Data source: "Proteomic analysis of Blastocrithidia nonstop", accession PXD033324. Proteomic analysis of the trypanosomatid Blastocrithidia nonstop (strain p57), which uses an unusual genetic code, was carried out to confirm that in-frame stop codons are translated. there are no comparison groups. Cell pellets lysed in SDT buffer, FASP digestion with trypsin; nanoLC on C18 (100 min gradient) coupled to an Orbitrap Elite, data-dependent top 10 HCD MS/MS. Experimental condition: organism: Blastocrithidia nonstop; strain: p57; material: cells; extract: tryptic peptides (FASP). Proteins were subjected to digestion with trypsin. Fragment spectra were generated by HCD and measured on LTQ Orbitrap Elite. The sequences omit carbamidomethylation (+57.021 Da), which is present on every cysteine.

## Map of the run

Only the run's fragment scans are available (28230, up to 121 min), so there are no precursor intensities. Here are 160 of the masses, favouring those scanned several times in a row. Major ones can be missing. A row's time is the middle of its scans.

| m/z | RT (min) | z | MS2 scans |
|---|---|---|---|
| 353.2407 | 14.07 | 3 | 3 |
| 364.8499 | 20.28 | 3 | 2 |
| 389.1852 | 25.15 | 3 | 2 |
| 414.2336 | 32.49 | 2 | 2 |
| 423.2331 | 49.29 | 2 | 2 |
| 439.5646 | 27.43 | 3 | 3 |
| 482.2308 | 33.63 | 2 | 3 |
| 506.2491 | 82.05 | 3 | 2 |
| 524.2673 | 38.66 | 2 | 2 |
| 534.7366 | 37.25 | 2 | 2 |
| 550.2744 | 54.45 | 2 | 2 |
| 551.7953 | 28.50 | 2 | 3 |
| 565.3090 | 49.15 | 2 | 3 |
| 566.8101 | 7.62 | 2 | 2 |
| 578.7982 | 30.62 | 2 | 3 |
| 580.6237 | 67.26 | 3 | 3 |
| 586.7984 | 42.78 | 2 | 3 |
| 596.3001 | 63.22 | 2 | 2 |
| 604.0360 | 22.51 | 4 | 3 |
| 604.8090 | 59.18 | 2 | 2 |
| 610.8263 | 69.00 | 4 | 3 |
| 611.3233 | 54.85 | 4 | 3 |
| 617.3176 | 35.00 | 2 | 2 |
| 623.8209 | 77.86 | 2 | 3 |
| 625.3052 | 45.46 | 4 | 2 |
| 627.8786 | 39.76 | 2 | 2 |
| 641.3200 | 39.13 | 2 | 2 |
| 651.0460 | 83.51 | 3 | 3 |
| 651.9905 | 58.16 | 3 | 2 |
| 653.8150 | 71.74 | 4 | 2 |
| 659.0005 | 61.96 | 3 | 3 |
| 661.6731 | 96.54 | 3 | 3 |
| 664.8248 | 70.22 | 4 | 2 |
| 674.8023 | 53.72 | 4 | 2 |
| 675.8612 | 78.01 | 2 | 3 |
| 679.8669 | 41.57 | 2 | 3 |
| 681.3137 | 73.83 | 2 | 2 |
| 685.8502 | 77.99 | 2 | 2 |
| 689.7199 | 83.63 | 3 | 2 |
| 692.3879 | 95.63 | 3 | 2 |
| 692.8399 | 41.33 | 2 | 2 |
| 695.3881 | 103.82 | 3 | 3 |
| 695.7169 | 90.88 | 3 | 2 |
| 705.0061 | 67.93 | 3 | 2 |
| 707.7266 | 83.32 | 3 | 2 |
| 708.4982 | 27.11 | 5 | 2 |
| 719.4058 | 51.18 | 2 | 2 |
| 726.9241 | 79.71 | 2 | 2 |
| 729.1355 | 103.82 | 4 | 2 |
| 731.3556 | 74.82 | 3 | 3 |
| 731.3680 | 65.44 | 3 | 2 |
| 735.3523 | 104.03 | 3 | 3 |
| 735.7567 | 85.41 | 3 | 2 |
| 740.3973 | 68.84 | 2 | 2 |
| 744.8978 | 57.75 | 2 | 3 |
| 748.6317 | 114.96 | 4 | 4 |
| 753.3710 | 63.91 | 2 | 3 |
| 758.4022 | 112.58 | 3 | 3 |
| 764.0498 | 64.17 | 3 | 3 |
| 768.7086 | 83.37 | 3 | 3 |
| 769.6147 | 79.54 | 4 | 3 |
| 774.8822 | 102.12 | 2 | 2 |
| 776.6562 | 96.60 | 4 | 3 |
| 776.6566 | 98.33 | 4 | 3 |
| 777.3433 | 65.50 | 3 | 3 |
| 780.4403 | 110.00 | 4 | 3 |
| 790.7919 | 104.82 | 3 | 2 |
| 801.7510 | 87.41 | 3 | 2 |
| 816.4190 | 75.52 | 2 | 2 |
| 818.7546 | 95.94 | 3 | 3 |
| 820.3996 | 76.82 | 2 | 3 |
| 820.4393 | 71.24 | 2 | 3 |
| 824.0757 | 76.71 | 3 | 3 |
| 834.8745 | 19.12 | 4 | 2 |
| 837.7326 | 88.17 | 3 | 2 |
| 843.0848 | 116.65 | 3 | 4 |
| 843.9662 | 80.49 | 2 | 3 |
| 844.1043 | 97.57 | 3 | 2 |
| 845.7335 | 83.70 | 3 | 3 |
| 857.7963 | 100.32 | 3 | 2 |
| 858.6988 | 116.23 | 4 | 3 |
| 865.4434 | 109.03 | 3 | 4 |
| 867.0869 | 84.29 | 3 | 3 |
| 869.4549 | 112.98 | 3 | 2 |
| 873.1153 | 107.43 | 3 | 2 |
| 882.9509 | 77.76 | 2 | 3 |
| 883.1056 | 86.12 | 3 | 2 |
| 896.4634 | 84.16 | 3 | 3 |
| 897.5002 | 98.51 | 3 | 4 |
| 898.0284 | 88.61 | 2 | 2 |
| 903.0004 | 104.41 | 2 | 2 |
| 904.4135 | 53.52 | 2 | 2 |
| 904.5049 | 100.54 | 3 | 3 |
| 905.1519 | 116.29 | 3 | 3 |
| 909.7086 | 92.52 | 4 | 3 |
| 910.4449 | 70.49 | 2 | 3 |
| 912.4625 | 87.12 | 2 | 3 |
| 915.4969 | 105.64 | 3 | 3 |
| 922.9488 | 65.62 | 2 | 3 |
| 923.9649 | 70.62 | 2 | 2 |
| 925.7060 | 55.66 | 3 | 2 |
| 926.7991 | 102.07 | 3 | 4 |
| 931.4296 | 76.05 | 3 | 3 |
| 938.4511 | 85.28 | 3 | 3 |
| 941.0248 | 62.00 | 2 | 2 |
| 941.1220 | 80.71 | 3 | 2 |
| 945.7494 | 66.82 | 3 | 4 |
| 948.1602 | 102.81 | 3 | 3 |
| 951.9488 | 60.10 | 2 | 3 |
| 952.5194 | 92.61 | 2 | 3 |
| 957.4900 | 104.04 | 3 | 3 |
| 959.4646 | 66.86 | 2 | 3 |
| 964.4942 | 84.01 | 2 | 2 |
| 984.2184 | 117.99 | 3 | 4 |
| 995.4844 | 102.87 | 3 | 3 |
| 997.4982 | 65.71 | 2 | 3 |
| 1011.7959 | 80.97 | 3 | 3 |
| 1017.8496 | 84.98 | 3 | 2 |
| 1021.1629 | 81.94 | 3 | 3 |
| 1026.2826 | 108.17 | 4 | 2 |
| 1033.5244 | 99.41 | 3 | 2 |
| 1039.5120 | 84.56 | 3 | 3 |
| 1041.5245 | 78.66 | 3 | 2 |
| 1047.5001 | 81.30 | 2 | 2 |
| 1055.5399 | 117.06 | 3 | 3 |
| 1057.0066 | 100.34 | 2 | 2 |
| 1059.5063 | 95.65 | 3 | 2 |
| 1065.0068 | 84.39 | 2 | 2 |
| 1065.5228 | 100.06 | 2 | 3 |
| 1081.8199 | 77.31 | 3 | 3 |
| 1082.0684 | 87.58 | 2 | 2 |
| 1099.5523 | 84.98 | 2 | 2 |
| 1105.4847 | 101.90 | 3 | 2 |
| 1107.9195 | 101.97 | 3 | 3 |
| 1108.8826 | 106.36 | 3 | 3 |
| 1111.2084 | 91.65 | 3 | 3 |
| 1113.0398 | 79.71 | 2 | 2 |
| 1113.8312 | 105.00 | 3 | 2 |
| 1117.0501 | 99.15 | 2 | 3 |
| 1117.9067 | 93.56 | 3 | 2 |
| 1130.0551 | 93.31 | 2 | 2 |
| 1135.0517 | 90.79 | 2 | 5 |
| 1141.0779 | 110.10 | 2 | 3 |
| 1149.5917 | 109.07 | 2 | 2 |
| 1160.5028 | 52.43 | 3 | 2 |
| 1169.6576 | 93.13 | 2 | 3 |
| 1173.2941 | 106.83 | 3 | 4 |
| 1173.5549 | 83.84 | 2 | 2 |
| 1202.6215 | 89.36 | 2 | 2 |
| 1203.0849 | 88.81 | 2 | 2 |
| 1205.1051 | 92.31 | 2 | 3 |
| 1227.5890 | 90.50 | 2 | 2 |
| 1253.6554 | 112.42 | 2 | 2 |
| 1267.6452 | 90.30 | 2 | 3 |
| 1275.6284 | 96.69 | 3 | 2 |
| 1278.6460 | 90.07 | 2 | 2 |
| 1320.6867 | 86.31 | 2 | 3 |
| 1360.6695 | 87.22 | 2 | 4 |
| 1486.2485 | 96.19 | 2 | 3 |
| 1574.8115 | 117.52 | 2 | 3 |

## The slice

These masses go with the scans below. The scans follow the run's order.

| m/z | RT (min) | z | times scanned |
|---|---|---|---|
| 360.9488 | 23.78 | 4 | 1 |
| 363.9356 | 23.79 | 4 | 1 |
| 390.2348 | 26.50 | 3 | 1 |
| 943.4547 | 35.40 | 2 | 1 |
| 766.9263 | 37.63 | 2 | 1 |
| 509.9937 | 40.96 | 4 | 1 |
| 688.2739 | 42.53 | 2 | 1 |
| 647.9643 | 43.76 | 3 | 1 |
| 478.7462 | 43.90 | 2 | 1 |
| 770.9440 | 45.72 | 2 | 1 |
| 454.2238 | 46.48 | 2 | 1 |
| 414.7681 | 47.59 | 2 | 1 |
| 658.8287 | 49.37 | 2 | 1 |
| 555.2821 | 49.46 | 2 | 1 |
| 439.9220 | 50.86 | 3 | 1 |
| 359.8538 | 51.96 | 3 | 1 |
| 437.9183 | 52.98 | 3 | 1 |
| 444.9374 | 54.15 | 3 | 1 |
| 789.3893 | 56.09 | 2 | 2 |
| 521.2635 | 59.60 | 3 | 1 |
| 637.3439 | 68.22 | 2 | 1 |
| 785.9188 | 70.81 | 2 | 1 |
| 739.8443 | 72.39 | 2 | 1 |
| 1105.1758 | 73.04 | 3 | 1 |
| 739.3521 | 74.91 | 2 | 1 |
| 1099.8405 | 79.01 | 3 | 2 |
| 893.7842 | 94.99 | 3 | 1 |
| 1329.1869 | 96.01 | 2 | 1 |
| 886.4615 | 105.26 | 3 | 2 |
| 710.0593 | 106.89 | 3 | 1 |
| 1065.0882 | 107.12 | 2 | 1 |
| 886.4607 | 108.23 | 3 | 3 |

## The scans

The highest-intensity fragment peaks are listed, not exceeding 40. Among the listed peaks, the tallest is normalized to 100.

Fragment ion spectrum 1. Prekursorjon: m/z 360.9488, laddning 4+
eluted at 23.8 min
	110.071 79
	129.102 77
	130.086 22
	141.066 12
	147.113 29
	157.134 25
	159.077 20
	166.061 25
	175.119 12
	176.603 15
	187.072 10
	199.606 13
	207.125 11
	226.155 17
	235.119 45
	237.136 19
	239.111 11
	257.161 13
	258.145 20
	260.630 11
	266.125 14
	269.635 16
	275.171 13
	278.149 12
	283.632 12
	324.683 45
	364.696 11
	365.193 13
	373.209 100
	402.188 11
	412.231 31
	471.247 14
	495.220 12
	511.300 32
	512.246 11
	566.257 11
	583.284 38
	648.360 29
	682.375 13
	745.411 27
Fragment assignments:
* 147.113 = y(1)+
* 275.171 = y(2)+
* 412.231 = y(3)+
* 511.300 = y(4)+
* 648.360 = y(5)+
* 324.683 = y(5)++
* 745.411 = y(6)+
* 373.209 = y(6)++
* 226.155 = b(2)+
* 199.606 = b(4)++
* 512.246 = b(5)+
* 583.284 = b(6)+
* 129.102 = y(1)-H2O+
* 130.086 = y(1)-NH3+
* 257.161 = y(2)-H2O+
* 258.145 = y(2)-NH3+
* 364.696 = y(6)-NH3++
* 495.220 = b(5)-NH3+
* 566.257 = b(6)-NH3+
* 283.632 = b(6)-NH3++
* 207.125 = internal PH-CO
* 235.119 = internal PH
* 237.136 = internal HV
* 266.125 = internal HQ
* 365.193 = internal VHQ
* 471.247 = internal PHVH
* 110.071 = imm H
Call: PKGN(+0.98)NAIPHVHQK, moderate / PKGNN(+0.98)AIPHVHQK, very low

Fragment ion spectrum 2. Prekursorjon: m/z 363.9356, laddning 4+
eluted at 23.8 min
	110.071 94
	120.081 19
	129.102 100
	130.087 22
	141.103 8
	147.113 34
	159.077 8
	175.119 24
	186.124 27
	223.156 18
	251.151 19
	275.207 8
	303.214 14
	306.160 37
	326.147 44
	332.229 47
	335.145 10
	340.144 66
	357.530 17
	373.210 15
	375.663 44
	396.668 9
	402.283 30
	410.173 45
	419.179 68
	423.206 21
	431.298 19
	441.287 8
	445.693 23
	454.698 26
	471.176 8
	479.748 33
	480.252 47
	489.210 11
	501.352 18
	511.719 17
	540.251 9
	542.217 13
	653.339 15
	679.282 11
Fragment assignments:
* 147.113 = y(1)+
* 275.207 = y(2)+
* 332.229 = y(3)+
* 431.298 = y(4)+
* 251.151 = b(2)+
* 542.217 = b(4)+
* 679.282 = b(5)+
* 340.144 = b(5)++
* 375.663 = b(6)++
* 419.179 = b(7)++
* 454.698 = b(8)++
* 511.719 = b(9)++
* 129.102 = y(1)-H2O+
* 130.087 = y(1)-NH3+
* 410.173 = b(7)-H2O++
* 445.693 = b(8)-H2O++
* 223.156 = a(2)+
* 159.077 = internal AS
* 186.124 = internal GK
* 110.071 = imm H
Call: HLCMHASANVGKK, very high

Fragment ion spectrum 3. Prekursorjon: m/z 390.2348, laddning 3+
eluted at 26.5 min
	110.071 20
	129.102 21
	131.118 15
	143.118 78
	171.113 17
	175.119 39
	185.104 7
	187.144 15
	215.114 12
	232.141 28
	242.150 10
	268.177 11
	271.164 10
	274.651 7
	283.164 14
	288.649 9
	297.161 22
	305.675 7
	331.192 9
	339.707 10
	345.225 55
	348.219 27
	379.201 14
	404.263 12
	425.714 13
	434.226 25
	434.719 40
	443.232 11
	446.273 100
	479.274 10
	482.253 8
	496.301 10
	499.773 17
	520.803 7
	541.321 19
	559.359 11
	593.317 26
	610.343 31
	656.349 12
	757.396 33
Fragment assignments:
* 175.119 = y(1)+
* 232.141 = y(2)+
* 345.225 = y(3)+
* 446.273 = y(4)+
* 559.359 = y(5)+
* 520.803 = y(9)++
* 496.301 = b(4)+
* 610.343 = b(5)+
* 305.675 = b(5)++
* 215.114 = y(2)-NH3+
* 268.177 = b(2)-NH3+
* 479.274 = b(4)-NH3+
* 593.317 = b(5)-NH3+
* 297.161 = b(5)-NH3++
Call: KRPNNLTIGR, very high
Probably mixed in: GLLQTDHTKR, 3+, precursor 390.22. Ions: b(2)+ 171.113, y(3)+ 404.263, y(4)+ 541.321, y(5)+ 656.349, y(6)+ 757.396

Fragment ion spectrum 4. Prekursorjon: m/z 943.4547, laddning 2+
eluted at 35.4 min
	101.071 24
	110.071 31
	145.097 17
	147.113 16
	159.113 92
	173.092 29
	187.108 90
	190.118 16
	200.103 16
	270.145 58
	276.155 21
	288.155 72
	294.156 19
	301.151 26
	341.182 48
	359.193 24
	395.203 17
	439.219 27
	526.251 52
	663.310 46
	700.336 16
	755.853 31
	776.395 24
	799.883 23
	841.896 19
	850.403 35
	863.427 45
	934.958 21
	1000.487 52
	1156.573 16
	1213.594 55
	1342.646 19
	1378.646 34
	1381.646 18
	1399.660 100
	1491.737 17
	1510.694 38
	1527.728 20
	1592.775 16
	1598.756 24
Fragment assignments:
* 147.113 = y(1)+
* 276.155 = y(2)+
* 439.219 = y(3)+
* 526.251 = y(4)+
* 663.310 = y(5)+
* 776.395 = y(6)+
* 863.427 = y(7)+
* 1000.487 = y(8)+
* 1156.573 = y(10)+
* 1213.594 = y(11)+
* 1342.646 = y(12)+
* 1399.660 = y(13)+
* 700.336 = y(13)++
* 1527.728 = y(14)+
* 1598.756 = y(15)+
* 799.883 = y(15)++
* 850.403 = y(16)++
* 1381.646 = y(13)-H2O+
* 1510.694 = y(14)-NH3+
* 755.853 = y(14)-NH3++
* 841.896 = y(16)-NH3++
* 145.097 = internal TA-CO
* 173.092 = internal TA
* 200.103 = internal AQ
* 270.145 = internal PTA
* 294.156 = internal GVH
* 301.151 = internal TAQ
* 101.071 = imm Q
* 110.071 = imm H
Call: SPTAQGEGGVHSLHSYEK as its M+2 isotope, very high

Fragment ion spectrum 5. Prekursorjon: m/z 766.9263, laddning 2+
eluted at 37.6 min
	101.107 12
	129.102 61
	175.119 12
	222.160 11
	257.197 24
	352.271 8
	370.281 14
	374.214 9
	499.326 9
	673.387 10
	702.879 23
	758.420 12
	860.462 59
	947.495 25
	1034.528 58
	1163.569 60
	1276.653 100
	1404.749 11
Fragment assignments:
* 175.119 = y(1)+
* 374.214 = y(3)+
* 860.462 = y(7)+
* 947.495 = y(8)+
* 1034.528 = y(9)+
* 1163.569 = y(10)+
* 1276.653 = y(11)+
* 1404.749 = y(12)+
* 702.879 = y(12)++
* 257.197 = b(2)+
* 370.281 = b(3)+
* 499.326 = b(4)+
* 673.387 = b(6)+
* 352.271 = b(3)-H2O+
* 101.107 = a(1)+
* 758.420 = p-NH3++
Call: KKLESSPFIEQAR, very high

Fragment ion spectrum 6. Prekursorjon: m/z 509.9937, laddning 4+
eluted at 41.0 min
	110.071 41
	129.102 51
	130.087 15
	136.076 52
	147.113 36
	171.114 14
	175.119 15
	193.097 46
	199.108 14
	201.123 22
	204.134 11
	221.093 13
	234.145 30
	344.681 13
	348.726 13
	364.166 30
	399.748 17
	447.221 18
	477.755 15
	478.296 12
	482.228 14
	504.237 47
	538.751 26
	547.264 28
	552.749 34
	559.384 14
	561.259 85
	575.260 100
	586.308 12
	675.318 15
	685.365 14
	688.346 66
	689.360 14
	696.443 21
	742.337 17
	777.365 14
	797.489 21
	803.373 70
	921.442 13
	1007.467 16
Fragment assignments: no assignments
Call: not identified

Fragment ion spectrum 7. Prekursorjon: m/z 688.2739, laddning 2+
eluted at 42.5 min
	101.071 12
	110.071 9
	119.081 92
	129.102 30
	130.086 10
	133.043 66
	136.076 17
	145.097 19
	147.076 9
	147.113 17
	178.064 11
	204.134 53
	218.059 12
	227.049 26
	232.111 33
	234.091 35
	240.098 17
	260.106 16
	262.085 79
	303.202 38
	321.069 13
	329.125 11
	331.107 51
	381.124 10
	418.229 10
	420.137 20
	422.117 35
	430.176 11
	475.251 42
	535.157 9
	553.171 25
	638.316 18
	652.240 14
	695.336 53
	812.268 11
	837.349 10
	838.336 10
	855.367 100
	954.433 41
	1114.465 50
Fragment assignments:
* 147.113 = y(1)+
* 204.134 = y(2)+
* 303.202 = y(3)+
* 418.229 = y(4)+
* 475.251 = y(5)+
* 638.316 = y(6)+
* 695.336 = y(7)+
* 855.367 = y(8)+
* 954.433 = y(9)+
* 1114.465 = y(10)+
* 262.085 = b(2)+
* 422.117 = b(3)+
* 129.102 = y(1)-H2O+
* 130.086 = y(1)-NH3+
* 837.349 = y(8)-H2O+
* 838.336 = y(8)-NH3+
* 234.091 = a(2)+
* 218.059 = internal CG
* 232.111 = internal CV-CO
* 260.106 = internal CV
* 321.069 = internal CC
* 381.124 = internal CGY
* 420.137 = internal CCV
* 133.043 = imm C(cam)
* 136.076 = imm Y
Call: TCCVCGYGDVGK, very high

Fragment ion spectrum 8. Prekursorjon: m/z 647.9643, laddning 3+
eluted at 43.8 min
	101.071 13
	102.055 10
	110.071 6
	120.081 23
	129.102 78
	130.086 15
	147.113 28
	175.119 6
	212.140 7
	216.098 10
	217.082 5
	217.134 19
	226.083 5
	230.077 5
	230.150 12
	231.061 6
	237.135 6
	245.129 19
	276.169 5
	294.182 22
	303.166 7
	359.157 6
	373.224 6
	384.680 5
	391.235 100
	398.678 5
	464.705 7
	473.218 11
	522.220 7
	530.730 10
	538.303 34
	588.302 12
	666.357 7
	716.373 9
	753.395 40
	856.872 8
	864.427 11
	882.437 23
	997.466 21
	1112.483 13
Fragment assignments:
* 147.113 = y(1)+
* 294.182 = y(2)+
* 391.235 = y(3)+
* 538.303 = y(4)+
* 666.357 = y(5)+
* 753.395 = y(6)+
* 882.437 = y(7)+
* 997.466 = y(8)+
* 1112.483 = y(9)+
* 856.872 = y(14)++
* 230.150 = b(2)+
* 588.302 = b(5)+
* 473.218 = b(8)++
* 530.730 = b(9)++
* 129.102 = y(1)-H2O+
* 130.086 = y(1)-NH3+
* 276.169 = y(2)-H2O+
* 373.224 = y(3)-H2O+
* 864.427 = y(7)-H2O+
* 212.140 = b(2)-H2O+
* 464.705 = b(8)-NH3++
* 522.220 = b(9)-NH3++
* 216.098 = internal SQ
* 217.082 = internal ES
* 217.134 = internal FP-CO
* 230.077 = internal ND
* 231.061 = internal DD
* 245.129 = internal FP
* 359.157 = internal KDD
* 101.071 = imm Q
* 102.055 = imm E
* 120.081 = imm F
Call: TKKDDQNDDESQFPFK, very high

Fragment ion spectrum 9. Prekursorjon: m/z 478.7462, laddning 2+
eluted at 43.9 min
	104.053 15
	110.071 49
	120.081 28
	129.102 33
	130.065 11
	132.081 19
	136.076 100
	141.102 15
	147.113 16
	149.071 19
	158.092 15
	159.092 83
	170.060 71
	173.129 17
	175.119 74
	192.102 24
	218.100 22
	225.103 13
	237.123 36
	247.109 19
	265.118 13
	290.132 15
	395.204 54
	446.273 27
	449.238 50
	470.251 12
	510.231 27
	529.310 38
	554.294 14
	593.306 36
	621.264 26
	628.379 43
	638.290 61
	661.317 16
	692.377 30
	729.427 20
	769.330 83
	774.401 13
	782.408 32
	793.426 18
Fragment assignments:
* 175.119 = y(1)+
* 446.273 = y(4)+
* 593.306 = y(5)+
* 692.377 = y(6)+
* 793.426 = y(7)+
* 265.118 = b(2)+
* 158.092 = y(1)-NH3+
* 529.310 = y(5)-CH4SO+
* 628.379 = y(6)-CH4SO+
* 729.427 = y(7)-CH4SO+
* 247.109 = b(2)-H2O+
* 237.123 = a(2)+
* 104.053 = imm M
* 136.076 = imm Y
Call: YTVM(+15.99)TLGR, high

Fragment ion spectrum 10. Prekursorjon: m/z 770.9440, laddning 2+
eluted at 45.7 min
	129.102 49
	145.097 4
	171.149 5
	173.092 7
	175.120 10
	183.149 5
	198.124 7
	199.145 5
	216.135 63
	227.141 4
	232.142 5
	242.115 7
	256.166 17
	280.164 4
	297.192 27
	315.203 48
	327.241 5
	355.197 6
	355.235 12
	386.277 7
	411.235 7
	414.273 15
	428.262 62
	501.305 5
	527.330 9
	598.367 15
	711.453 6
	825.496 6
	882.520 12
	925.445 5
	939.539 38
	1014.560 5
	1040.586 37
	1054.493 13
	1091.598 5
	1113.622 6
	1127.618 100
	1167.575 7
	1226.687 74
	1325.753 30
Fragment assignments:
* 175.120 = y(1)+
* 232.142 = y(2)+
* 428.262 = y(4)+
* 527.330 = y(5)+
* 598.367 = y(6)+
* 711.453 = y(7)+
* 825.496 = y(8)+
* 882.520 = y(9)+
* 939.539 = y(10)+
* 1040.586 = y(11)+
* 1127.618 = y(12)+
* 1226.687 = y(13)+
* 1325.753 = y(14)+
* 216.135 = b(2)+
* 315.203 = b(3)+
* 414.273 = b(4)+
* 501.305 = b(5)+
* 1014.560 = b(11)+
* 1113.622 = b(12)+
* 411.235 = y(4)-NH3+
* 198.124 = b(2)-H2O+
* 297.192 = b(3)-H2O+
* 386.277 = a(4)+
* 171.149 = internal VV-CO
* 199.145 = internal VV
* 327.241 = internal KVV
Call: SKVVSTGGNIAVPVGR, very high

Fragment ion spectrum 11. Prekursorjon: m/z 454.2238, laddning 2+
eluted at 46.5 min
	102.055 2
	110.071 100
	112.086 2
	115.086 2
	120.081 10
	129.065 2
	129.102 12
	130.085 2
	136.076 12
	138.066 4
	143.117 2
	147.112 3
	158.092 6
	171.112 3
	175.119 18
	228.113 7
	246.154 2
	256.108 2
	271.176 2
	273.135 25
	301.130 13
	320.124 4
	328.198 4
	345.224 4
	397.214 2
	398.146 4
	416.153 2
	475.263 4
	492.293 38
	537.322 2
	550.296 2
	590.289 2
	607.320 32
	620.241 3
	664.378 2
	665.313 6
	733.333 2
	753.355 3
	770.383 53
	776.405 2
Fragment assignments:
* 175.119 = y(1)+
* 345.224 = y(3)+
* 492.293 = y(4)+
* 607.320 = y(5)+
* 770.383 = y(6)+
* 301.130 = b(2)+
* 416.153 = b(3)+
* 620.241 = b(5)+
* 733.333 = b(6)+
* 158.092 = y(1)-NH3+
* 271.176 = y(2)-NH3+
* 328.198 = y(3)-NH3+
* 475.263 = y(4)-NH3+
* 590.289 = y(5)-NH3+
* 753.355 = y(6)-NH3+
* 398.146 = b(3)-H2O+
* 273.135 = a(2)+
* 143.117 = internal GL-CO
* 171.112 = internal GL
* 320.124 = internal DFG
* 110.071 = imm H
* 112.086 = imm R-NH3
* 120.081 = imm F
* 136.076 = imm Y
Call: HYDFGLR, very high

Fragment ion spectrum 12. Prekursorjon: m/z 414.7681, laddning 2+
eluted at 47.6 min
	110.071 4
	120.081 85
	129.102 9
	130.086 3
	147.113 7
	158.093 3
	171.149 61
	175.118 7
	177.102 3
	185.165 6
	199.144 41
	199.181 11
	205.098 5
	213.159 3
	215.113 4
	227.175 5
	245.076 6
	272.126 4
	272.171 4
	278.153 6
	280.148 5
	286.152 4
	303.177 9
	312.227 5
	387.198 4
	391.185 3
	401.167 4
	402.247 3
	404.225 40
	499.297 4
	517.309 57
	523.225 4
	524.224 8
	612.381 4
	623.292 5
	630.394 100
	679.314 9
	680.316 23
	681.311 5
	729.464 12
Fragment assignments:
* 175.118 = y(1)+
* 303.177 = y(3)+
* 404.225 = y(4)+
* 517.309 = y(5)+
* 630.394 = y(6)+
* 729.464 = y(7)+
* 199.144 = b(2)+
* 312.227 = b(3)+
* 158.093 = y(1)-NH3+
* 215.113 = y(2)-NH3+
* 286.152 = y(3)-NH3+
* 387.198 = y(4)-NH3+
* 499.297 = y(5)-H2O+
* 612.381 = y(6)-H2O+
* 171.149 = a(2)+
* 185.165 = internal VI-CO
* 199.181 = internal IL-CO
* 213.159 = internal VI
* 227.175 = internal IL
Call: VVILTAGR, very high

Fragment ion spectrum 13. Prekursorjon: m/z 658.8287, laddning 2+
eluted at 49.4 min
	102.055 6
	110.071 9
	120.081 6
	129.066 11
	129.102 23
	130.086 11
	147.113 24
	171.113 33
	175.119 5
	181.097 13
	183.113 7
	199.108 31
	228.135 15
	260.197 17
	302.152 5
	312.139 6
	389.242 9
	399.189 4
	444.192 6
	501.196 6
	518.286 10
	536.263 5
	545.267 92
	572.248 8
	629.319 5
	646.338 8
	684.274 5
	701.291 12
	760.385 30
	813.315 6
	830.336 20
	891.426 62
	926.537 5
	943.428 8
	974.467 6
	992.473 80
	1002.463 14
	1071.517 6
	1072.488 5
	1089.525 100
Fragment assignments:
* 147.113 = y(1)+
* 260.197 = y(2)+
* 389.242 = y(3)+
* 518.286 = y(4)+
* 646.338 = y(5)+
* 760.385 = y(6)+
* 891.426 = y(7)+
* 992.473 = y(8)+
* 1089.525 = y(9)+
* 545.267 = y(9)++
* 129.066 = b(2)+
* 228.135 = b(3)+
* 129.102 = y(1)-H2O+
* 130.086 = y(1)-NH3+
* 629.319 = y(5)-NH3+
* 974.467 = y(8)-H2O+
* 1071.517 = y(9)-H2O+
* 536.263 = y(9)-H2O++
* 171.113 = internal PT-CO
* 181.097 = internal PT-H2O
* 199.108 = internal PT
* 444.192 = internal PTMN
* 501.196 = internal NQEE
* 572.248 = internal PTMNQ
* 701.291 = internal PTMNQE
* 102.055 = imm E
Call: AGVPTMNQEELK, very high

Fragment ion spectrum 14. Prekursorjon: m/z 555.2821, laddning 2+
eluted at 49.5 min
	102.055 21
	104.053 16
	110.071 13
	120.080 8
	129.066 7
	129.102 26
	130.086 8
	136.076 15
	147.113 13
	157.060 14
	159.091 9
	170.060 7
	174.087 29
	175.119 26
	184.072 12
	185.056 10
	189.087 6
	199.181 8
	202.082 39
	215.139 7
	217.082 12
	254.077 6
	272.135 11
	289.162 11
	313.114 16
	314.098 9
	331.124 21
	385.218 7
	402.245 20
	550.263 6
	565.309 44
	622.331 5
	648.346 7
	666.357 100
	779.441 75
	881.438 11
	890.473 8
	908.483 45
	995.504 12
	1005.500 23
Fragment assignments:
* 175.119 = y(1)+
* 289.162 = y(2)+
* 402.245 = y(3)+
* 565.309 = y(4)+
* 666.357 = y(5)+
* 779.441 = y(6)+
* 908.483 = y(7)+
* 202.082 = b(2)+
* 331.124 = b(3)+
* 272.135 = y(2)-NH3+
* 385.218 = y(3)-NH3+
* 648.346 = y(5)-H2O+
* 890.473 = y(7)-H2O+
* 184.072 = b(2)-H2O+
* 185.056 = b(2)-NH3+
* 313.114 = b(3)-H2O+
* 314.098 = b(3)-NH3+
* 174.087 = a(2)+
* 189.087 = internal SE-CO
* 215.139 = internal LT
* 217.082 = internal SE
* 102.055 = imm E
* 136.076 = imm Y
Call: NSELTYLNR, very high

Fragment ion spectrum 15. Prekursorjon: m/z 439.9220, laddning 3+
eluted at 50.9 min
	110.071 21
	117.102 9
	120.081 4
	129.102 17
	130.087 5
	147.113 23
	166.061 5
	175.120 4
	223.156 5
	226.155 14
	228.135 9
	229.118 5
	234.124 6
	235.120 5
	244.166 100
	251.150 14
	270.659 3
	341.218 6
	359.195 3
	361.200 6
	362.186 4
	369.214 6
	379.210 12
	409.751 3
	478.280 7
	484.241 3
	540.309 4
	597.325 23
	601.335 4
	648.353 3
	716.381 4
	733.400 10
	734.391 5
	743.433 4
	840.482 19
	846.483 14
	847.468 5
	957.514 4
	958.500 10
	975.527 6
Fragment assignments:
* 147.113 = y(1)+
* 244.166 = y(2)+
* 359.195 = y(3)+
* 743.433 = y(7)+
* 840.482 = y(8)+
* 228.135 = b(2)+
* 341.218 = b(3)+
* 478.280 = b(4)+
* 733.400 = b(7)+
* 846.483 = b(8)+
* 129.102 = y(1)-H2O+
* 130.087 = y(1)-NH3+
* 226.155 = y(2)-H2O+
* 601.335 = y(11)-NH3++
* 223.156 = internal LH-CO
* 229.118 = internal ID
* 235.120 = internal HP
* 251.150 = internal LH
* 369.214 = internal PTGL
* 379.210 = internal QLH
* 597.325 = internal PTGLID
* 110.071 = imm H
Call: VQLHPTGLIDPK, low / VQLHPTGLLDPK, low

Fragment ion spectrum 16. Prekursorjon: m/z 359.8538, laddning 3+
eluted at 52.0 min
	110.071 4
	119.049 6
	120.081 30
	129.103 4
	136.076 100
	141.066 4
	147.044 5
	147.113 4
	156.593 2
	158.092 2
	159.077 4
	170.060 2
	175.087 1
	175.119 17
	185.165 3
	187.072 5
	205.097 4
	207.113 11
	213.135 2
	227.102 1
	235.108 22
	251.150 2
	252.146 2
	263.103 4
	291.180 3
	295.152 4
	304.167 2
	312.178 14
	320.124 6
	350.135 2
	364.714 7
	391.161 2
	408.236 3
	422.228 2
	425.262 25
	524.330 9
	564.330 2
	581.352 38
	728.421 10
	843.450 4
Fragment assignments:
* 175.119 = y(1)+
* 312.178 = y(2)+
* 156.593 = y(2)++
* 425.262 = y(3)+
* 213.135 = y(3)++
* 524.330 = y(4)+
* 581.352 = y(5)+
* 291.180 = y(5)++
* 728.421 = y(6)+
* 364.714 = y(6)++
* 843.450 = y(7)+
* 422.228 = y(7)++
* 235.108 = b(2)+
* 350.135 = b(3)+
* 158.092 = y(1)-NH3+
* 295.152 = y(2)-NH3+
* 408.236 = y(3)-NH3+
* 564.330 = y(5)-NH3+
* 207.113 = a(2)+
* 159.077 = internal AD-CO
* 187.072 = internal AD
* 205.097 = internal FG
* 251.150 = internal LH
* 263.103 = internal DF
* 304.167 = internal FGV
* 320.124 = internal DFG
* 391.161 = internal ADFG
* 110.071 = imm H
* 120.081 = imm F
* 136.076 = imm Y
Call: YADFGVLHR, very high

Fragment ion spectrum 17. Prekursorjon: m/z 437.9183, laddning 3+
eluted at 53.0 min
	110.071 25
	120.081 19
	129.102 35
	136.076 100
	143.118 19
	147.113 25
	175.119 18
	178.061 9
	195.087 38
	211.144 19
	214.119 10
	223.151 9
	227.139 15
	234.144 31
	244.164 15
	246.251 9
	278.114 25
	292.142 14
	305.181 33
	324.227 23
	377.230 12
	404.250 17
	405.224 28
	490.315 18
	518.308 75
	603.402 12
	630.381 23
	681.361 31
Fragment assignments:
* 147.113 = y(1)+
* 234.144 = y(2)+
* 305.181 = y(3)+
* 404.250 = y(4)+
* 681.361 = y(6)+
* 195.087 = b(2)+
* 292.142 = b(3)+
* 405.224 = b(4)+
* 518.308 = b(5)+
* 129.102 = y(1)-H2O+
* 377.230 = a(4)+
* 490.315 = a(5)+
* 211.144 = internal PL
* 214.119 = internal NV
* 278.114 = internal YN
* 324.227 = internal PLL
* 110.071 = imm H
* 136.076 = imm Y
Call: GHPLLIYNVASK, very high

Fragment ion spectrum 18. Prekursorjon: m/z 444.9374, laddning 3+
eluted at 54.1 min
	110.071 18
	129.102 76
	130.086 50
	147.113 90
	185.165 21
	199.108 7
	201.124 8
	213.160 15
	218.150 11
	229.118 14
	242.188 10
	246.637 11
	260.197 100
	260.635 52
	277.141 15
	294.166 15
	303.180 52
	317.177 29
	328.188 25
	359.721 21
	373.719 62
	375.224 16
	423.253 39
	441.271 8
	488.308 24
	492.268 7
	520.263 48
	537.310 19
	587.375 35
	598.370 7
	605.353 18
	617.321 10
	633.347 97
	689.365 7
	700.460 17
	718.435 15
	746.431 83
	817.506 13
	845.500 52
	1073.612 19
Fragment assignments:
* 147.113 = y(1)+
* 260.197 = y(2)+
* 375.224 = y(3)+
* 488.308 = y(4)+
* 587.375 = y(5)+
* 700.460 = y(6)+
* 598.370 = y(10)++
* 294.166 = b(2)+
* 520.263 = b(4)+
* 260.635 = b(4)++
* 633.347 = b(5)+
* 317.177 = b(5)++
* 746.431 = b(6)+
* 373.719 = b(6)++
* 845.500 = b(7)+
* 423.253 = b(7)++
* 1073.612 = b(9)+
* 537.310 = b(9)++
* 129.102 = y(1)-H2O+
* 130.086 = y(1)-NH3+
* 242.188 = y(2)-H2O+
* 277.141 = b(2)-NH3+
* 492.268 = a(4)+
* 605.353 = a(5)+
* 718.435 = a(6)+
* 817.506 = a(7)+
* 185.165 = internal IV-CO
* 201.124 = internal ID-CO
* 213.160 = internal IV
* 229.118 = internal ID
* 328.188 = internal VID
* 441.271 = internal IVID
* 110.071 = imm H
Call: HRPEIIVIDLK, very high

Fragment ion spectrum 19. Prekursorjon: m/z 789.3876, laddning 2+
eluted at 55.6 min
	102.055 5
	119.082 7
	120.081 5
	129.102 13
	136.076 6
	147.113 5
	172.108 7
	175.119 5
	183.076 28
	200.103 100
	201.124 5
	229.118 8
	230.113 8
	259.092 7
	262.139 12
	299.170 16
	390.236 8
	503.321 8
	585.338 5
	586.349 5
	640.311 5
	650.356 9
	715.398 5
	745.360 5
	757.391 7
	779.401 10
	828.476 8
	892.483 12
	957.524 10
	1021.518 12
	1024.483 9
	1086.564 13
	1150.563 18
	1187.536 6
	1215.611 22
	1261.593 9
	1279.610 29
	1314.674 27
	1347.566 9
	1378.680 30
Fragment assignments:
* 147.113 = y(1)+
* 262.139 = y(2)+
* 390.236 = y(3)+
* 503.321 = y(4)+
* 650.356 = y(5)+
* 779.401 = y(6)+
* 892.483 = y(7)+
* 1021.518 = y(8)+
* 1150.563 = y(9)+
* 1279.610 = y(10)+
* 640.311 = y(10)++
* 1378.680 = y(11)+
* 200.103 = b(2)+
* 299.170 = b(3)+
* 129.102 = y(1)-H2O+
* 715.398 = y(6)-CH4SO+
* 957.524 = y(8)-CH4SO+
* 1086.564 = y(9)-CH4SO+
* 1215.611 = y(10)-CH4SO+
* 1261.593 = y(10)-H2O+
* 1314.674 = y(11)-CH4SO+
* 745.360 = y(12)-NH3++
* 183.076 = b(2)-NH3+
* 172.108 = a(2)+
* 757.391 = p-CH4SO++
* 201.124 = internal VE-CO
* 229.118 = internal VE
* 259.092 = internal EE
* 102.055 = imm E
Call: AQVEEELEM(+15.99)LKDK, very high

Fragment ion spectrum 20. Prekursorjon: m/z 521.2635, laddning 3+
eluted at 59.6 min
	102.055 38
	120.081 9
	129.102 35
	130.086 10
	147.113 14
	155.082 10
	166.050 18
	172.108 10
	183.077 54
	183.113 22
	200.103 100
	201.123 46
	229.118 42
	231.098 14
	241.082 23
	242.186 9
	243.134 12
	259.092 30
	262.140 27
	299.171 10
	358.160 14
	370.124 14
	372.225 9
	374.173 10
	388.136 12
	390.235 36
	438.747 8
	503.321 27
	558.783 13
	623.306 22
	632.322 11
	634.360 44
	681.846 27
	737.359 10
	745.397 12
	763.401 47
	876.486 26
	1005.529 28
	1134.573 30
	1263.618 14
Against scan 19, this peptide measures about 15.99 Da lighter. Shared peaks include that scan's b(2)+, b(3)+, y(1)+, y(2)+, y(3)+ and y(4)+. Moved by the same mass: that scan's y(5)+ to 634.360, y(6)+ to 763.401, y(7)+ to 876.486, y(8)+ to 1005.529, y(9)+ to 1134.573.
Fragment assignments:
* 147.113 = y(1)+
* 262.140 = y(2)+
* 390.235 = y(3)+
* 503.321 = y(4)+
* 634.360 = y(5)+
* 763.401 = y(6)+
* 876.486 = y(7)+
* 438.747 = y(7)++
* 1005.529 = y(8)+
* 1134.573 = y(9)+
* 1263.618 = y(10)+
* 681.846 = y(11)++
* 200.103 = b(2)+
* 299.171 = b(3)+
* 129.102 = y(1)-H2O+
* 130.086 = y(1)-NH3+
* 372.225 = y(3)-H2O+
* 745.397 = y(6)-H2O+
* 558.783 = y(9)-H2O++
* 623.306 = y(10)-H2O++
* 737.359 = y(12)-NH3++
* 183.077 = b(2)-NH3+
* 172.108 = a(2)+
* 201.123 = internal VE-CO
* 229.118 = internal VE
* 231.098 = internal EE-CO
* 241.082 = internal EE-H2O
* 242.186 = internal LK
* 243.134 = internal EL
* 259.092 = internal EE
* 358.160 = internal VEE
* 370.124 = internal EEE-H2O
* 374.173 = internal LEM
* 388.136 = internal EEE
* 102.055 = imm E
Call: AQVEEELEMLKDK, very high

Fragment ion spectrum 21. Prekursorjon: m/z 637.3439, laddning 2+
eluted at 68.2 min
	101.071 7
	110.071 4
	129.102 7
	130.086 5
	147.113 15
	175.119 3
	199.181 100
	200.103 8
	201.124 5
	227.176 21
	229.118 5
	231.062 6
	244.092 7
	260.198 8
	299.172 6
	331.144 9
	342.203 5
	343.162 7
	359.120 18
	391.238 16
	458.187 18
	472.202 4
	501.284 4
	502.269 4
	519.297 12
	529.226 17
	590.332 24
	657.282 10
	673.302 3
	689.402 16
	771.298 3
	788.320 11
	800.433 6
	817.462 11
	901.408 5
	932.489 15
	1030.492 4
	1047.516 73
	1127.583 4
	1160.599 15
Fragment assignments:
* 147.113 = y(1)+
* 260.198 = y(2)+
* 391.238 = y(3)+
* 519.297 = y(4)+
* 590.332 = y(5)+
* 689.402 = y(6)+
* 817.462 = y(7)+
* 932.489 = y(8)+
* 1047.516 = y(9)+
* 1160.599 = y(10)+
* 227.176 = b(2)+
* 342.203 = b(3)+
* 1127.583 = b(10)+
* 129.102 = y(1)-H2O+
* 130.086 = y(1)-NH3+
* 501.284 = y(4)-H2O+
* 502.269 = y(4)-NH3+
* 800.433 = y(7)-NH3+
* 1030.492 = y(9)-NH3+
* 199.181 = a(2)+
* 200.103 = internal AQ
* 201.124 = internal ID-CO
* 229.118 = internal ID
* 231.062 = internal DD
* 244.092 = internal DQ
* 299.172 = internal QVA
* 331.144 = internal AQM
* 343.162 = internal DQV
* 359.120 = internal DDQ
* 458.187 = internal DDQV
* 472.202 = internal IDDQ
* 101.071 = imm Q
Call: LIDDQVAQMIK, very high

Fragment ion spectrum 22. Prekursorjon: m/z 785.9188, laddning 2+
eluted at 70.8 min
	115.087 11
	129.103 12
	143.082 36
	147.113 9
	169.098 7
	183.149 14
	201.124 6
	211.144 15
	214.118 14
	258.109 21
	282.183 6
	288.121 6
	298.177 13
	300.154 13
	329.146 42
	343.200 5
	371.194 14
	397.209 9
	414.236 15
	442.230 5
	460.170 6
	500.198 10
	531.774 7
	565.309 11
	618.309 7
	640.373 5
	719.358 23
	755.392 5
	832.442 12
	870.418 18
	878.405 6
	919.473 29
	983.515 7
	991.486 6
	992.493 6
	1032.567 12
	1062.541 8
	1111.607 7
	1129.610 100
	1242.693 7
Fragment assignments:
* 147.113 = y(1)+
* 618.309 = y(5)+
* 719.358 = y(6)+
* 832.442 = y(7)+
* 919.473 = y(8)+
* 1032.567 = y(9)+
* 1129.610 = y(10)+
* 565.309 = y(10)++
* 1242.693 = y(11)+
* 143.082 = b(2)+
* 214.118 = b(3)+
* 329.146 = b(4)+
* 442.230 = b(5)+
* 129.103 = y(1)-H2O+
* 1111.607 = y(10)-H2O+
* 115.087 = a(2)+
* 414.236 = a(5)+
* 183.149 = internal LP-CO
* 201.124 = internal LS
* 211.144 = internal LP
* 258.109 = internal AAD
* 298.177 = internal PLS
* 300.154 = internal ADL
* 343.200 = internal ITQ
* 371.194 = internal AADL
* 397.209 = internal ADLP
* 460.170 = internal TQDD
Call: AAADLPLSITQDDIK, very high

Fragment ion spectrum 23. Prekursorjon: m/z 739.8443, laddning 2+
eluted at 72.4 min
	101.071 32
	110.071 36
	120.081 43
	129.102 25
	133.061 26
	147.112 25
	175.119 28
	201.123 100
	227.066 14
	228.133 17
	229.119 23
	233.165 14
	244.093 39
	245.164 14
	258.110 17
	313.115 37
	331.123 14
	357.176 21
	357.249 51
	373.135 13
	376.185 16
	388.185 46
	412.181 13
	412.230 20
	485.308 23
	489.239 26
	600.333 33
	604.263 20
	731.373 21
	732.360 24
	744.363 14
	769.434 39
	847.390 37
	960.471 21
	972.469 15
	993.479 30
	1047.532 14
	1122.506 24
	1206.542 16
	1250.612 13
Fragment assignments:
* 147.112 = y(1)+
* 357.249 = y(3)+
* 485.308 = y(5)+
* 600.333 = y(6)+
* 731.373 = y(7)+
* 993.479 = y(9)+
* 1122.506 = y(10)+
* 229.119 = b(2)+
* 357.176 = b(3)+
* 129.102 = y(1)-H2O+
* 201.123 = a(2)+
* 244.093 = internal N(+0.98)GA
* 373.135 = internal QED
* 101.071 = imm Q
* 120.081 = imm F
Call: DLQEDFMN(+0.98)GAPLK, very high

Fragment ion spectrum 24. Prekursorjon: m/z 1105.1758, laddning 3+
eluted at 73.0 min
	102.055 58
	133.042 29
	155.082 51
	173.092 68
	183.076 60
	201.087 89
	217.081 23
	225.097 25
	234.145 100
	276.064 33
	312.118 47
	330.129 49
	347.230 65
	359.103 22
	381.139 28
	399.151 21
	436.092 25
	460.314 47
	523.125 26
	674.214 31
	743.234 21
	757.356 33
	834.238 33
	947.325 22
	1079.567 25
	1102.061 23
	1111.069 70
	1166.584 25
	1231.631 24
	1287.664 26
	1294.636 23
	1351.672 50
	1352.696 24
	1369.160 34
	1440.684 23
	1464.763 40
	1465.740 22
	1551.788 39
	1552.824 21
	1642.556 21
Fragment assignments:
* 234.145 = y(2)+
* 347.230 = y(3)+
* 460.314 = y(4)+
* 1079.567 = y(11)+
* 1351.672 = y(15)+
* 1464.763 = y(16)+
* 1551.788 = y(17)+
* 1111.069 = y(23)++
* 1231.631 = y(25)++
* 1369.160 = y(27)++
* 201.087 = b(2)+
* 330.129 = b(3)+
* 1102.061 = y(23)-H2O++
* 1166.584 = y(24)-NH3++
* 1440.684 = y(28)-NH3++
* 183.076 = b(2)-H2O+
* 312.118 = b(3)-H2O+
* 399.151 = b(4)-H2O+
* 674.214 = b(6)-H2O+
* 834.238 = b(7)-H2O+
* 947.325 = b(8)-H2O+
* 102.055 = a(1)+
* 173.092 = a(2)+
* 217.081 = internal ES
* 225.097 = internal SH
* 276.064 = internal CD
* 436.092 = internal CDC
* 523.125 = internal SCDC
* 133.042 = imm C(cam)
Call: EAESCDCLQGFQLSHSLGGGTGSGM(+15.99)GTLLISK, high

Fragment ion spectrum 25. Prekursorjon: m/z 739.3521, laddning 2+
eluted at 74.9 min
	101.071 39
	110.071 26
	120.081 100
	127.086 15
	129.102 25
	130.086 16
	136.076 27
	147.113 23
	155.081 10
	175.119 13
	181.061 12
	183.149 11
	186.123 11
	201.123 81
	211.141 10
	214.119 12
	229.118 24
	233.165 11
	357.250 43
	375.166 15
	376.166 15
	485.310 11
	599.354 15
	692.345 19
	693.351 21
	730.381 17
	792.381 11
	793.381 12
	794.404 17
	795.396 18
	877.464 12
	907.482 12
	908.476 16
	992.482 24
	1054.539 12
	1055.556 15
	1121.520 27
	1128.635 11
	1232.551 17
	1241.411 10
Against scan 23, this peptide measures about 0.98 Da lighter. Shared peaks include scan 23's b(2)+, y(1)+, y(3)+ and y(5)+. Moved by the same mass: that scan's y(6)+ to 599.354, y(7)+ to 730.381, y(9)+ to 992.482, y(10)+ to 1121.520.
Fragment assignments:
* 147.113 = y(1)+
* 357.250 = y(3)+
* 485.310 = y(5)+
* 599.354 = y(6)+
* 730.381 = y(7)+
* 877.464 = y(8)+
* 992.482 = y(9)+
* 1121.520 = y(10)+
* 229.118 = b(2)+
* 129.102 = y(1)-H2O+
* 130.086 = y(1)-NH3+
* 1232.551 = y(11)-NH3+
* 201.123 = a(2)+
* 101.071 = imm Q
* 120.081 = imm F
Call: DLQEDFMNGAPLK, very high

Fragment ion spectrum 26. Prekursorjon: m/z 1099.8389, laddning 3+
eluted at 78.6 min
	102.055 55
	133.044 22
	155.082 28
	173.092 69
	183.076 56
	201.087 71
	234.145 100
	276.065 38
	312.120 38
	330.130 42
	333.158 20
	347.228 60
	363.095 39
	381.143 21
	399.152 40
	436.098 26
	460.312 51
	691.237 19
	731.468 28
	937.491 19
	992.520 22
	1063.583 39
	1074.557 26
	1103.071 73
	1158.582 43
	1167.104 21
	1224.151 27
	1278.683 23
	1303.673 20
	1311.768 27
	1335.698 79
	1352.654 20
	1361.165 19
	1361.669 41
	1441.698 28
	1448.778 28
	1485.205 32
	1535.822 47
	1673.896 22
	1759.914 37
Compared with scan 24, the neutral mass is about 16.01 Da lighter. The peaks in common include scan 24's b(2)+, b(3)+, y(2)+, y(3)+ and y(4)+. Shifted by that mass, divided by the ion's charge: that scan's y(16)+ to 1448.778, y(23)++ to 1103.071, y(27)++ to 1361.165.
Fragment assignments:
* 234.145 = y(2)+
* 347.228 = y(3)+
* 460.312 = y(4)+
* 731.468 = y(7)+
* 1063.583 = y(11)+
* 1278.683 = y(14)+
* 1335.698 = y(15)+
* 1448.778 = y(16)+
* 1535.822 = y(17)+
* 1759.914 = y(19)+
* 1074.557 = y(22)++
* 1103.071 = y(23)++
* 1167.104 = y(24)++
* 1303.673 = y(26)++
* 1361.165 = y(27)++
* 201.087 = b(2)+
* 330.130 = b(3)+
* 992.520 = y(21)-NH3++
* 1158.582 = y(24)-NH3++
* 1352.654 = y(27)-NH3++
* 183.076 = b(2)-H2O+
* 312.120 = b(3)-H2O+
* 399.152 = b(4)-H2O+
* 102.055 = a(1)+
* 173.092 = a(2)+
* 276.065 = internal CD
* 333.158 = internal QGF
* 363.095 = internal SCD
* 436.098 = internal CDC
* 133.044 = imm C(cam)
* 1361.669 = y(27)++ isotope
Call: EAESCDCLQGFQLSHSLGGGTGSGMGTLLISK, very high

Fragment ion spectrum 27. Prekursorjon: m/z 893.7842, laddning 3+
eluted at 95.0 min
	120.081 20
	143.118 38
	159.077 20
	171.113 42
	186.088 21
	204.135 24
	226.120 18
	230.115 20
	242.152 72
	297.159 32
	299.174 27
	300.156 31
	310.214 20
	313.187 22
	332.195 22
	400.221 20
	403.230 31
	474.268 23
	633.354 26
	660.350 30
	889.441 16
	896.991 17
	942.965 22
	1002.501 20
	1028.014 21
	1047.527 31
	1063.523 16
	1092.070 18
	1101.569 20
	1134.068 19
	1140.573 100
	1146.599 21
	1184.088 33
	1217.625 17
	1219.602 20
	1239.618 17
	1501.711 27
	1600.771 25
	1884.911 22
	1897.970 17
Fragment assignments:
* 204.135 = y(2)+
* 332.195 = y(3)+
* 403.230 = y(4)+
* 474.268 = y(5)+
* 660.350 = y(6)+
* 1146.599 = y(11)+
* 1217.625 = y(12)+
* 1501.711 = y(14)+
* 1600.771 = y(15)+
* 1884.911 = y(18)+
* 942.965 = y(18)++
* 1028.014 = y(20)++
* 1063.523 = y(21)++
* 1140.573 = y(23)++
* 1184.088 = y(24)++
* 1219.602 = y(25)++
* 171.113 = b(2)+
* 242.152 = b(3)+
* 313.187 = b(4)+
* 400.221 = b(5)+
* 143.118 = a(2)+
* 159.077 = internal AS
* 186.088 = internal GQ
* 226.120 = internal PGA
* 230.115 = internal AAS
* 297.159 = internal PGAA
* 299.174 = internal GAAV
* 120.081 = imm F
Call: GLAASPGAAVGQVVFDAESAKAWAAQGK plus a sodium ion in place of a proton (+21.982 Da), site not determined, high

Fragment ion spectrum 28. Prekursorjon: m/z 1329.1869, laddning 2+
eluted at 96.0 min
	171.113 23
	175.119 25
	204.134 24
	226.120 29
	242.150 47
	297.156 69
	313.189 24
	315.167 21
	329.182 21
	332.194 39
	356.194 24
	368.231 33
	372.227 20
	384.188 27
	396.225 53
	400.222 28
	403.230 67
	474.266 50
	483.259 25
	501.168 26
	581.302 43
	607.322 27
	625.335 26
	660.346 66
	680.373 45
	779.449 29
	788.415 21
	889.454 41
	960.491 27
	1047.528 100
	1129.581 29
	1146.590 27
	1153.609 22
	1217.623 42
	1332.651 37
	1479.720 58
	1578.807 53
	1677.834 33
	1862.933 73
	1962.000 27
Against scan 27, the neutral mass is about 21.97 Da lighter. The peaks in common include scan 27's b(5)+, y(2)+, y(3)+, y(4)+, y(5)+, y(6)+, y(11)+ and y(12)+. Moved by the same mass, divided by the ion's charge: that scan's y(14)+ to 1479.720, y(15)+ to 1578.807, y(18)+ to 1862.933, y(23)++ to 1129.581.
Fragment assignments:
* 204.134 = y(2)+
* 332.194 = y(3)+
* 403.230 = y(4)+
* 474.266 = y(5)+
* 660.346 = y(6)+
* 1146.590 = y(11)+
* 1217.623 = y(12)+
* 1332.651 = y(13)+
* 1479.720 = y(14)+
* 1578.807 = y(15)+
* 1677.834 = y(16)+
* 1862.933 = y(18)+
* 1962.000 = y(19)+
* 1129.581 = y(23)++
* 171.113 = b(2)+
* 242.150 = b(3)+
* 313.189 = b(4)+
* 400.222 = b(5)+
* 625.335 = b(8)+
* 315.167 = y(3)-NH3+
* 607.322 = b(8)-H2O+
* 372.227 = a(5)+
* 226.120 = internal PGA
* 297.156 = internal PGAA
* 356.194 = internal AVGQ
* 396.225 = internal PGAAV
Call: GLAASPGAAVGQVVFDAESAKAWAAQGK, very high

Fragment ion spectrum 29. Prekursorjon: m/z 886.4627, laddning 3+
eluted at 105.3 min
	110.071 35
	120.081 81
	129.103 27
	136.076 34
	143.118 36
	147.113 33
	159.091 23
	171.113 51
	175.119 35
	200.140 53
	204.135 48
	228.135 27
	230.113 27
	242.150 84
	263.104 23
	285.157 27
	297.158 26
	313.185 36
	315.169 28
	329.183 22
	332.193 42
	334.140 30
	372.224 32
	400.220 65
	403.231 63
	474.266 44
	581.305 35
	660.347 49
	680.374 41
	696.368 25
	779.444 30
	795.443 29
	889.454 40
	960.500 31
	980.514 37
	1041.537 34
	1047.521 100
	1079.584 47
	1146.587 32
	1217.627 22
Same neutral mass as scan 28, in a different charge state, but 9 min later. Shared peaks include that scan's b(5)+, y(2)+, y(3)+, y(4)+, y(5)+, y(6)+, y(11)+ and y(12)+.
Fragment assignments:
* 147.113 = y(1)+
* 204.135 = y(2)+
* 332.193 = y(3)+
* 403.231 = y(4)+
* 474.266 = y(5)+
* 660.347 = y(6)+
* 1146.587 = y(11)+
* 1217.627 = y(12)+
* 171.113 = b(2)+
* 242.150 = b(3)+
* 313.185 = b(4)+
* 400.220 = b(5)+
* 696.368 = b(9)+
* 795.443 = b(10)+
* 980.514 = b(12)+
* 1079.584 = b(13)+
* 129.103 = y(1)-H2O+
* 315.169 = y(3)-NH3+
* 143.118 = a(2)+
* 372.224 = a(5)+
* 200.140 = internal AK
* 228.135 = internal QV
* 230.113 = internal AAS
* 263.104 = internal FD
* 285.157 = internal VGQ
* 297.158 = internal PGAA
* 334.140 = internal FDA
* 120.081 = imm F
* 159.091 = imm W
Call: GLAASPGAAVGQVVFDAESAKAWAAQGK, very high

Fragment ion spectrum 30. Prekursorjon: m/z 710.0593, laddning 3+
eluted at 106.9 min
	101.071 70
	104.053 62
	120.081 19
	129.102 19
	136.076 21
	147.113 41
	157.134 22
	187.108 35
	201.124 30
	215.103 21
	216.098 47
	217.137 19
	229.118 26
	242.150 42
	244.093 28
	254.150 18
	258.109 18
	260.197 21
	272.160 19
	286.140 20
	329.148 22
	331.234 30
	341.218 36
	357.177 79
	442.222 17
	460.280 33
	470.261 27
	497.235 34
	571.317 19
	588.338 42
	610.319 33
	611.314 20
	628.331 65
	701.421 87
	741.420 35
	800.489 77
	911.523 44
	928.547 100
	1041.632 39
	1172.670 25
Fragment assignments:
* 147.113 = y(1)+
* 260.197 = y(2)+
* 331.234 = y(3)+
* 460.280 = y(4)+
* 588.338 = y(5)+
* 701.421 = y(6)+
* 800.489 = y(7)+
* 928.547 = y(8)+
* 1041.632 = y(9)+
* 1172.670 = y(10)+
* 229.118 = b(2)+
* 357.177 = b(3)+
* 470.261 = b(4)+
* 628.331 = b(6)+
* 741.420 = b(7)+
* 129.102 = y(1)-H2O+
* 911.523 = y(8)-NH3+
* 610.319 = b(6)-H2O+
* 201.124 = a(2)+
* 216.098 = internal SQ
* 242.150 = internal QL
* 244.093 = internal DQ
* 254.150 = internal LSA-H2O
* 258.109 = internal QE
* 272.160 = internal LSA
* 329.148 = internal QEA
* 341.218 = internal IQV
* 101.071 = imm Q
* 104.053 = imm M
Call: IDQLSALSQMIQVIQEALK, low / IDQLSAISQMIQVIQEAIK, low

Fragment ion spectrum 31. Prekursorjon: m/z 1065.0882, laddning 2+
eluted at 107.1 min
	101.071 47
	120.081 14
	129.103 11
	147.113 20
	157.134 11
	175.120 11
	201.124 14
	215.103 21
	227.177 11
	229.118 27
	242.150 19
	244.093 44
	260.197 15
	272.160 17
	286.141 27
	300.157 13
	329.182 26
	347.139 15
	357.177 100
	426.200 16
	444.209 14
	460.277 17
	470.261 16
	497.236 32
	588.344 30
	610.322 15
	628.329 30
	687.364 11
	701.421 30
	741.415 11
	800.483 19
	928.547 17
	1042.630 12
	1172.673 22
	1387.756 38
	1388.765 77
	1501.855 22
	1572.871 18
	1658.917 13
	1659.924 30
Fragment assignments:
* 147.113 = y(1)+
* 260.197 = y(2)+
* 460.277 = y(4)+
* 701.421 = y(6)+
* 800.483 = y(7)+
* 928.547 = y(8)+
* 1172.673 = y(10)+
* 1387.756 = y(12)+
* 1658.917 = y(15)+
* 229.118 = b(2)+
* 357.177 = b(3)+
* 470.261 = b(4)+
* 628.329 = b(6)+
* 741.415 = b(7)+
* 129.103 = y(1)-H2O+
* 610.322 = b(6)-H2O+
* 201.124 = a(2)+
* 329.182 = a(3)+
* 242.150 = internal QL
* 244.093 = internal DQ
* 272.160 = internal LSA
* 347.139 = internal SQM
* 444.209 = internal DQLS
* 101.071 = imm Q
* 1388.765 = y(12)+ isotope
* 1659.924 = y(15)+ isotope
Call: IDQLSALSQMIQVIQEALK as its M+1 isotope, low / IDQLSAISQMIQVIQEAIK as its M+1 isotope, low

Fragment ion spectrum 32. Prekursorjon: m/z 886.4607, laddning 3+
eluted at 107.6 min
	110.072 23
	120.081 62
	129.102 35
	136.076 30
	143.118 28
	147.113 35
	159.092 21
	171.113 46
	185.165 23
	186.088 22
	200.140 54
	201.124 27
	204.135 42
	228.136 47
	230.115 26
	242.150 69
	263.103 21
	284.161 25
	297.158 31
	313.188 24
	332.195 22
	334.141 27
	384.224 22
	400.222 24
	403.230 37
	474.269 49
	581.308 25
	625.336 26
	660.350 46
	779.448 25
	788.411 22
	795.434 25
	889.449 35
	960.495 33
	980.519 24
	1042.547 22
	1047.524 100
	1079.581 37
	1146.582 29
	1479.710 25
The same neutral mass as scan 28, at another charge, but 12 min later. Recurring here: that scan's b(8)+, y(2)+, y(3)+, y(4)+, y(5)+, y(6)+, y(11)+ and y(14)+.
Fragment assignments:
* 147.113 = y(1)+
* 204.135 = y(2)+
* 332.195 = y(3)+
* 403.230 = y(4)+
* 474.269 = y(5)+
* 660.350 = y(6)+
* 1146.582 = y(11)+
* 1479.710 = y(14)+
* 171.113 = b(2)+
* 242.150 = b(3)+
* 313.188 = b(4)+
* 400.222 = b(5)+
* 625.336 = b(8)+
* 795.434 = b(10)+
* 980.519 = b(12)+
* 1079.581 = b(13)+
* 129.102 = y(1)-H2O+
* 143.118 = a(2)+
* 186.088 = internal GQ
* 200.140 = internal AK
* 228.136 = internal QV
* 230.115 = internal AAS
* 263.103 = internal FD
* 297.158 = internal PGAA
* 334.141 = internal FDA
* 384.224 = internal VGQV
* 120.081 = imm F
* 159.092 = imm W
Call: GLAASPGAAVGQVVFDAESAKAWAAQGK, very high

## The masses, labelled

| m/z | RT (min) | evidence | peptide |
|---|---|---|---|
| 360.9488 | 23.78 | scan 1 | PKGN(+0.98)NAIPHVHQK (site uncertain) |
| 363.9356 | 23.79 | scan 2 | HLCMHASANVGKK |
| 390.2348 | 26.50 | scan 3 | KRPNNLTIGR |
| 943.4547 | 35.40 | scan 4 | SPTAQGEGGVHSLHSYEK as its M+2 isotope |
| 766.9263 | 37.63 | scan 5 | KKLESSPFIEQAR |
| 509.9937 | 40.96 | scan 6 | unassigned |
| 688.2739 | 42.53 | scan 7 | TCCVCGYGDVGK |
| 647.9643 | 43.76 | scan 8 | TKKDDQNDDESQFPFK |
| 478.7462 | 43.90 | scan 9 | YTVM(+15.99)TLGR |
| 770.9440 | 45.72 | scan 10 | SKVVSTGGNIAVPVGR |
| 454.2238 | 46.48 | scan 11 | HYDFGLR |
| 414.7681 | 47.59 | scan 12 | VVILTAGR |
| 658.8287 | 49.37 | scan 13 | AGVPTMNQEELK |
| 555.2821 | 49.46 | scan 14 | NSELTYLNR |
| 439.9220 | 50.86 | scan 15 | VQLHPTGLIDPK (I or L uncertain) |
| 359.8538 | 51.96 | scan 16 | YADFGVLHR |
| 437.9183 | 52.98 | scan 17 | GHPLLIYNVASK |
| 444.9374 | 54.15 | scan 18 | HRPEIIVIDLK |
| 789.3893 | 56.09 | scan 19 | AQVEEELEM(+15.99)LKDK |
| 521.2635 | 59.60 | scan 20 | AQVEEELEMLKDK |
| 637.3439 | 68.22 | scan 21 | LIDDQVAQMIK |
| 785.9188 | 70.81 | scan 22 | AAADLPLSITQDDIK |
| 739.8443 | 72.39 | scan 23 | DLQEDFMN(+0.98)GAPLK |
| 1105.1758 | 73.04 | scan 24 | EAESCDCLQGFQLSHSLGGGTGSGM(+15.99)GTLLISK |
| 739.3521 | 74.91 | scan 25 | DLQEDFMNGAPLK |
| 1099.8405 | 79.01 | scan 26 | EAESCDCLQGFQLSHSLGGGTGSGMGTLLISK |
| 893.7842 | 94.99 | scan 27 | GLAASPGAAVGQVVFDAESAKAWAAQGK and a sodium ion in place of a proton (+21.982 Da), position not fixed by the fragments |
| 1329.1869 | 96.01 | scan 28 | GLAASPGAAVGQVVFDAESAKAWAAQGK |
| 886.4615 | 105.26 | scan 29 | GLAASPGAAVGQVVFDAESAKAWAAQGK |
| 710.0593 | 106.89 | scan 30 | IDQLSALSQMIQVIQEALK (I or L uncertain) |
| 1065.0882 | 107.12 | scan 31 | IDQLSALSQMIQVIQEALK as its M+1 isotope (I or L uncertain) |
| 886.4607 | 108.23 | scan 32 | GLAASPGAAVGQVVFDAESAKAWAAQGK |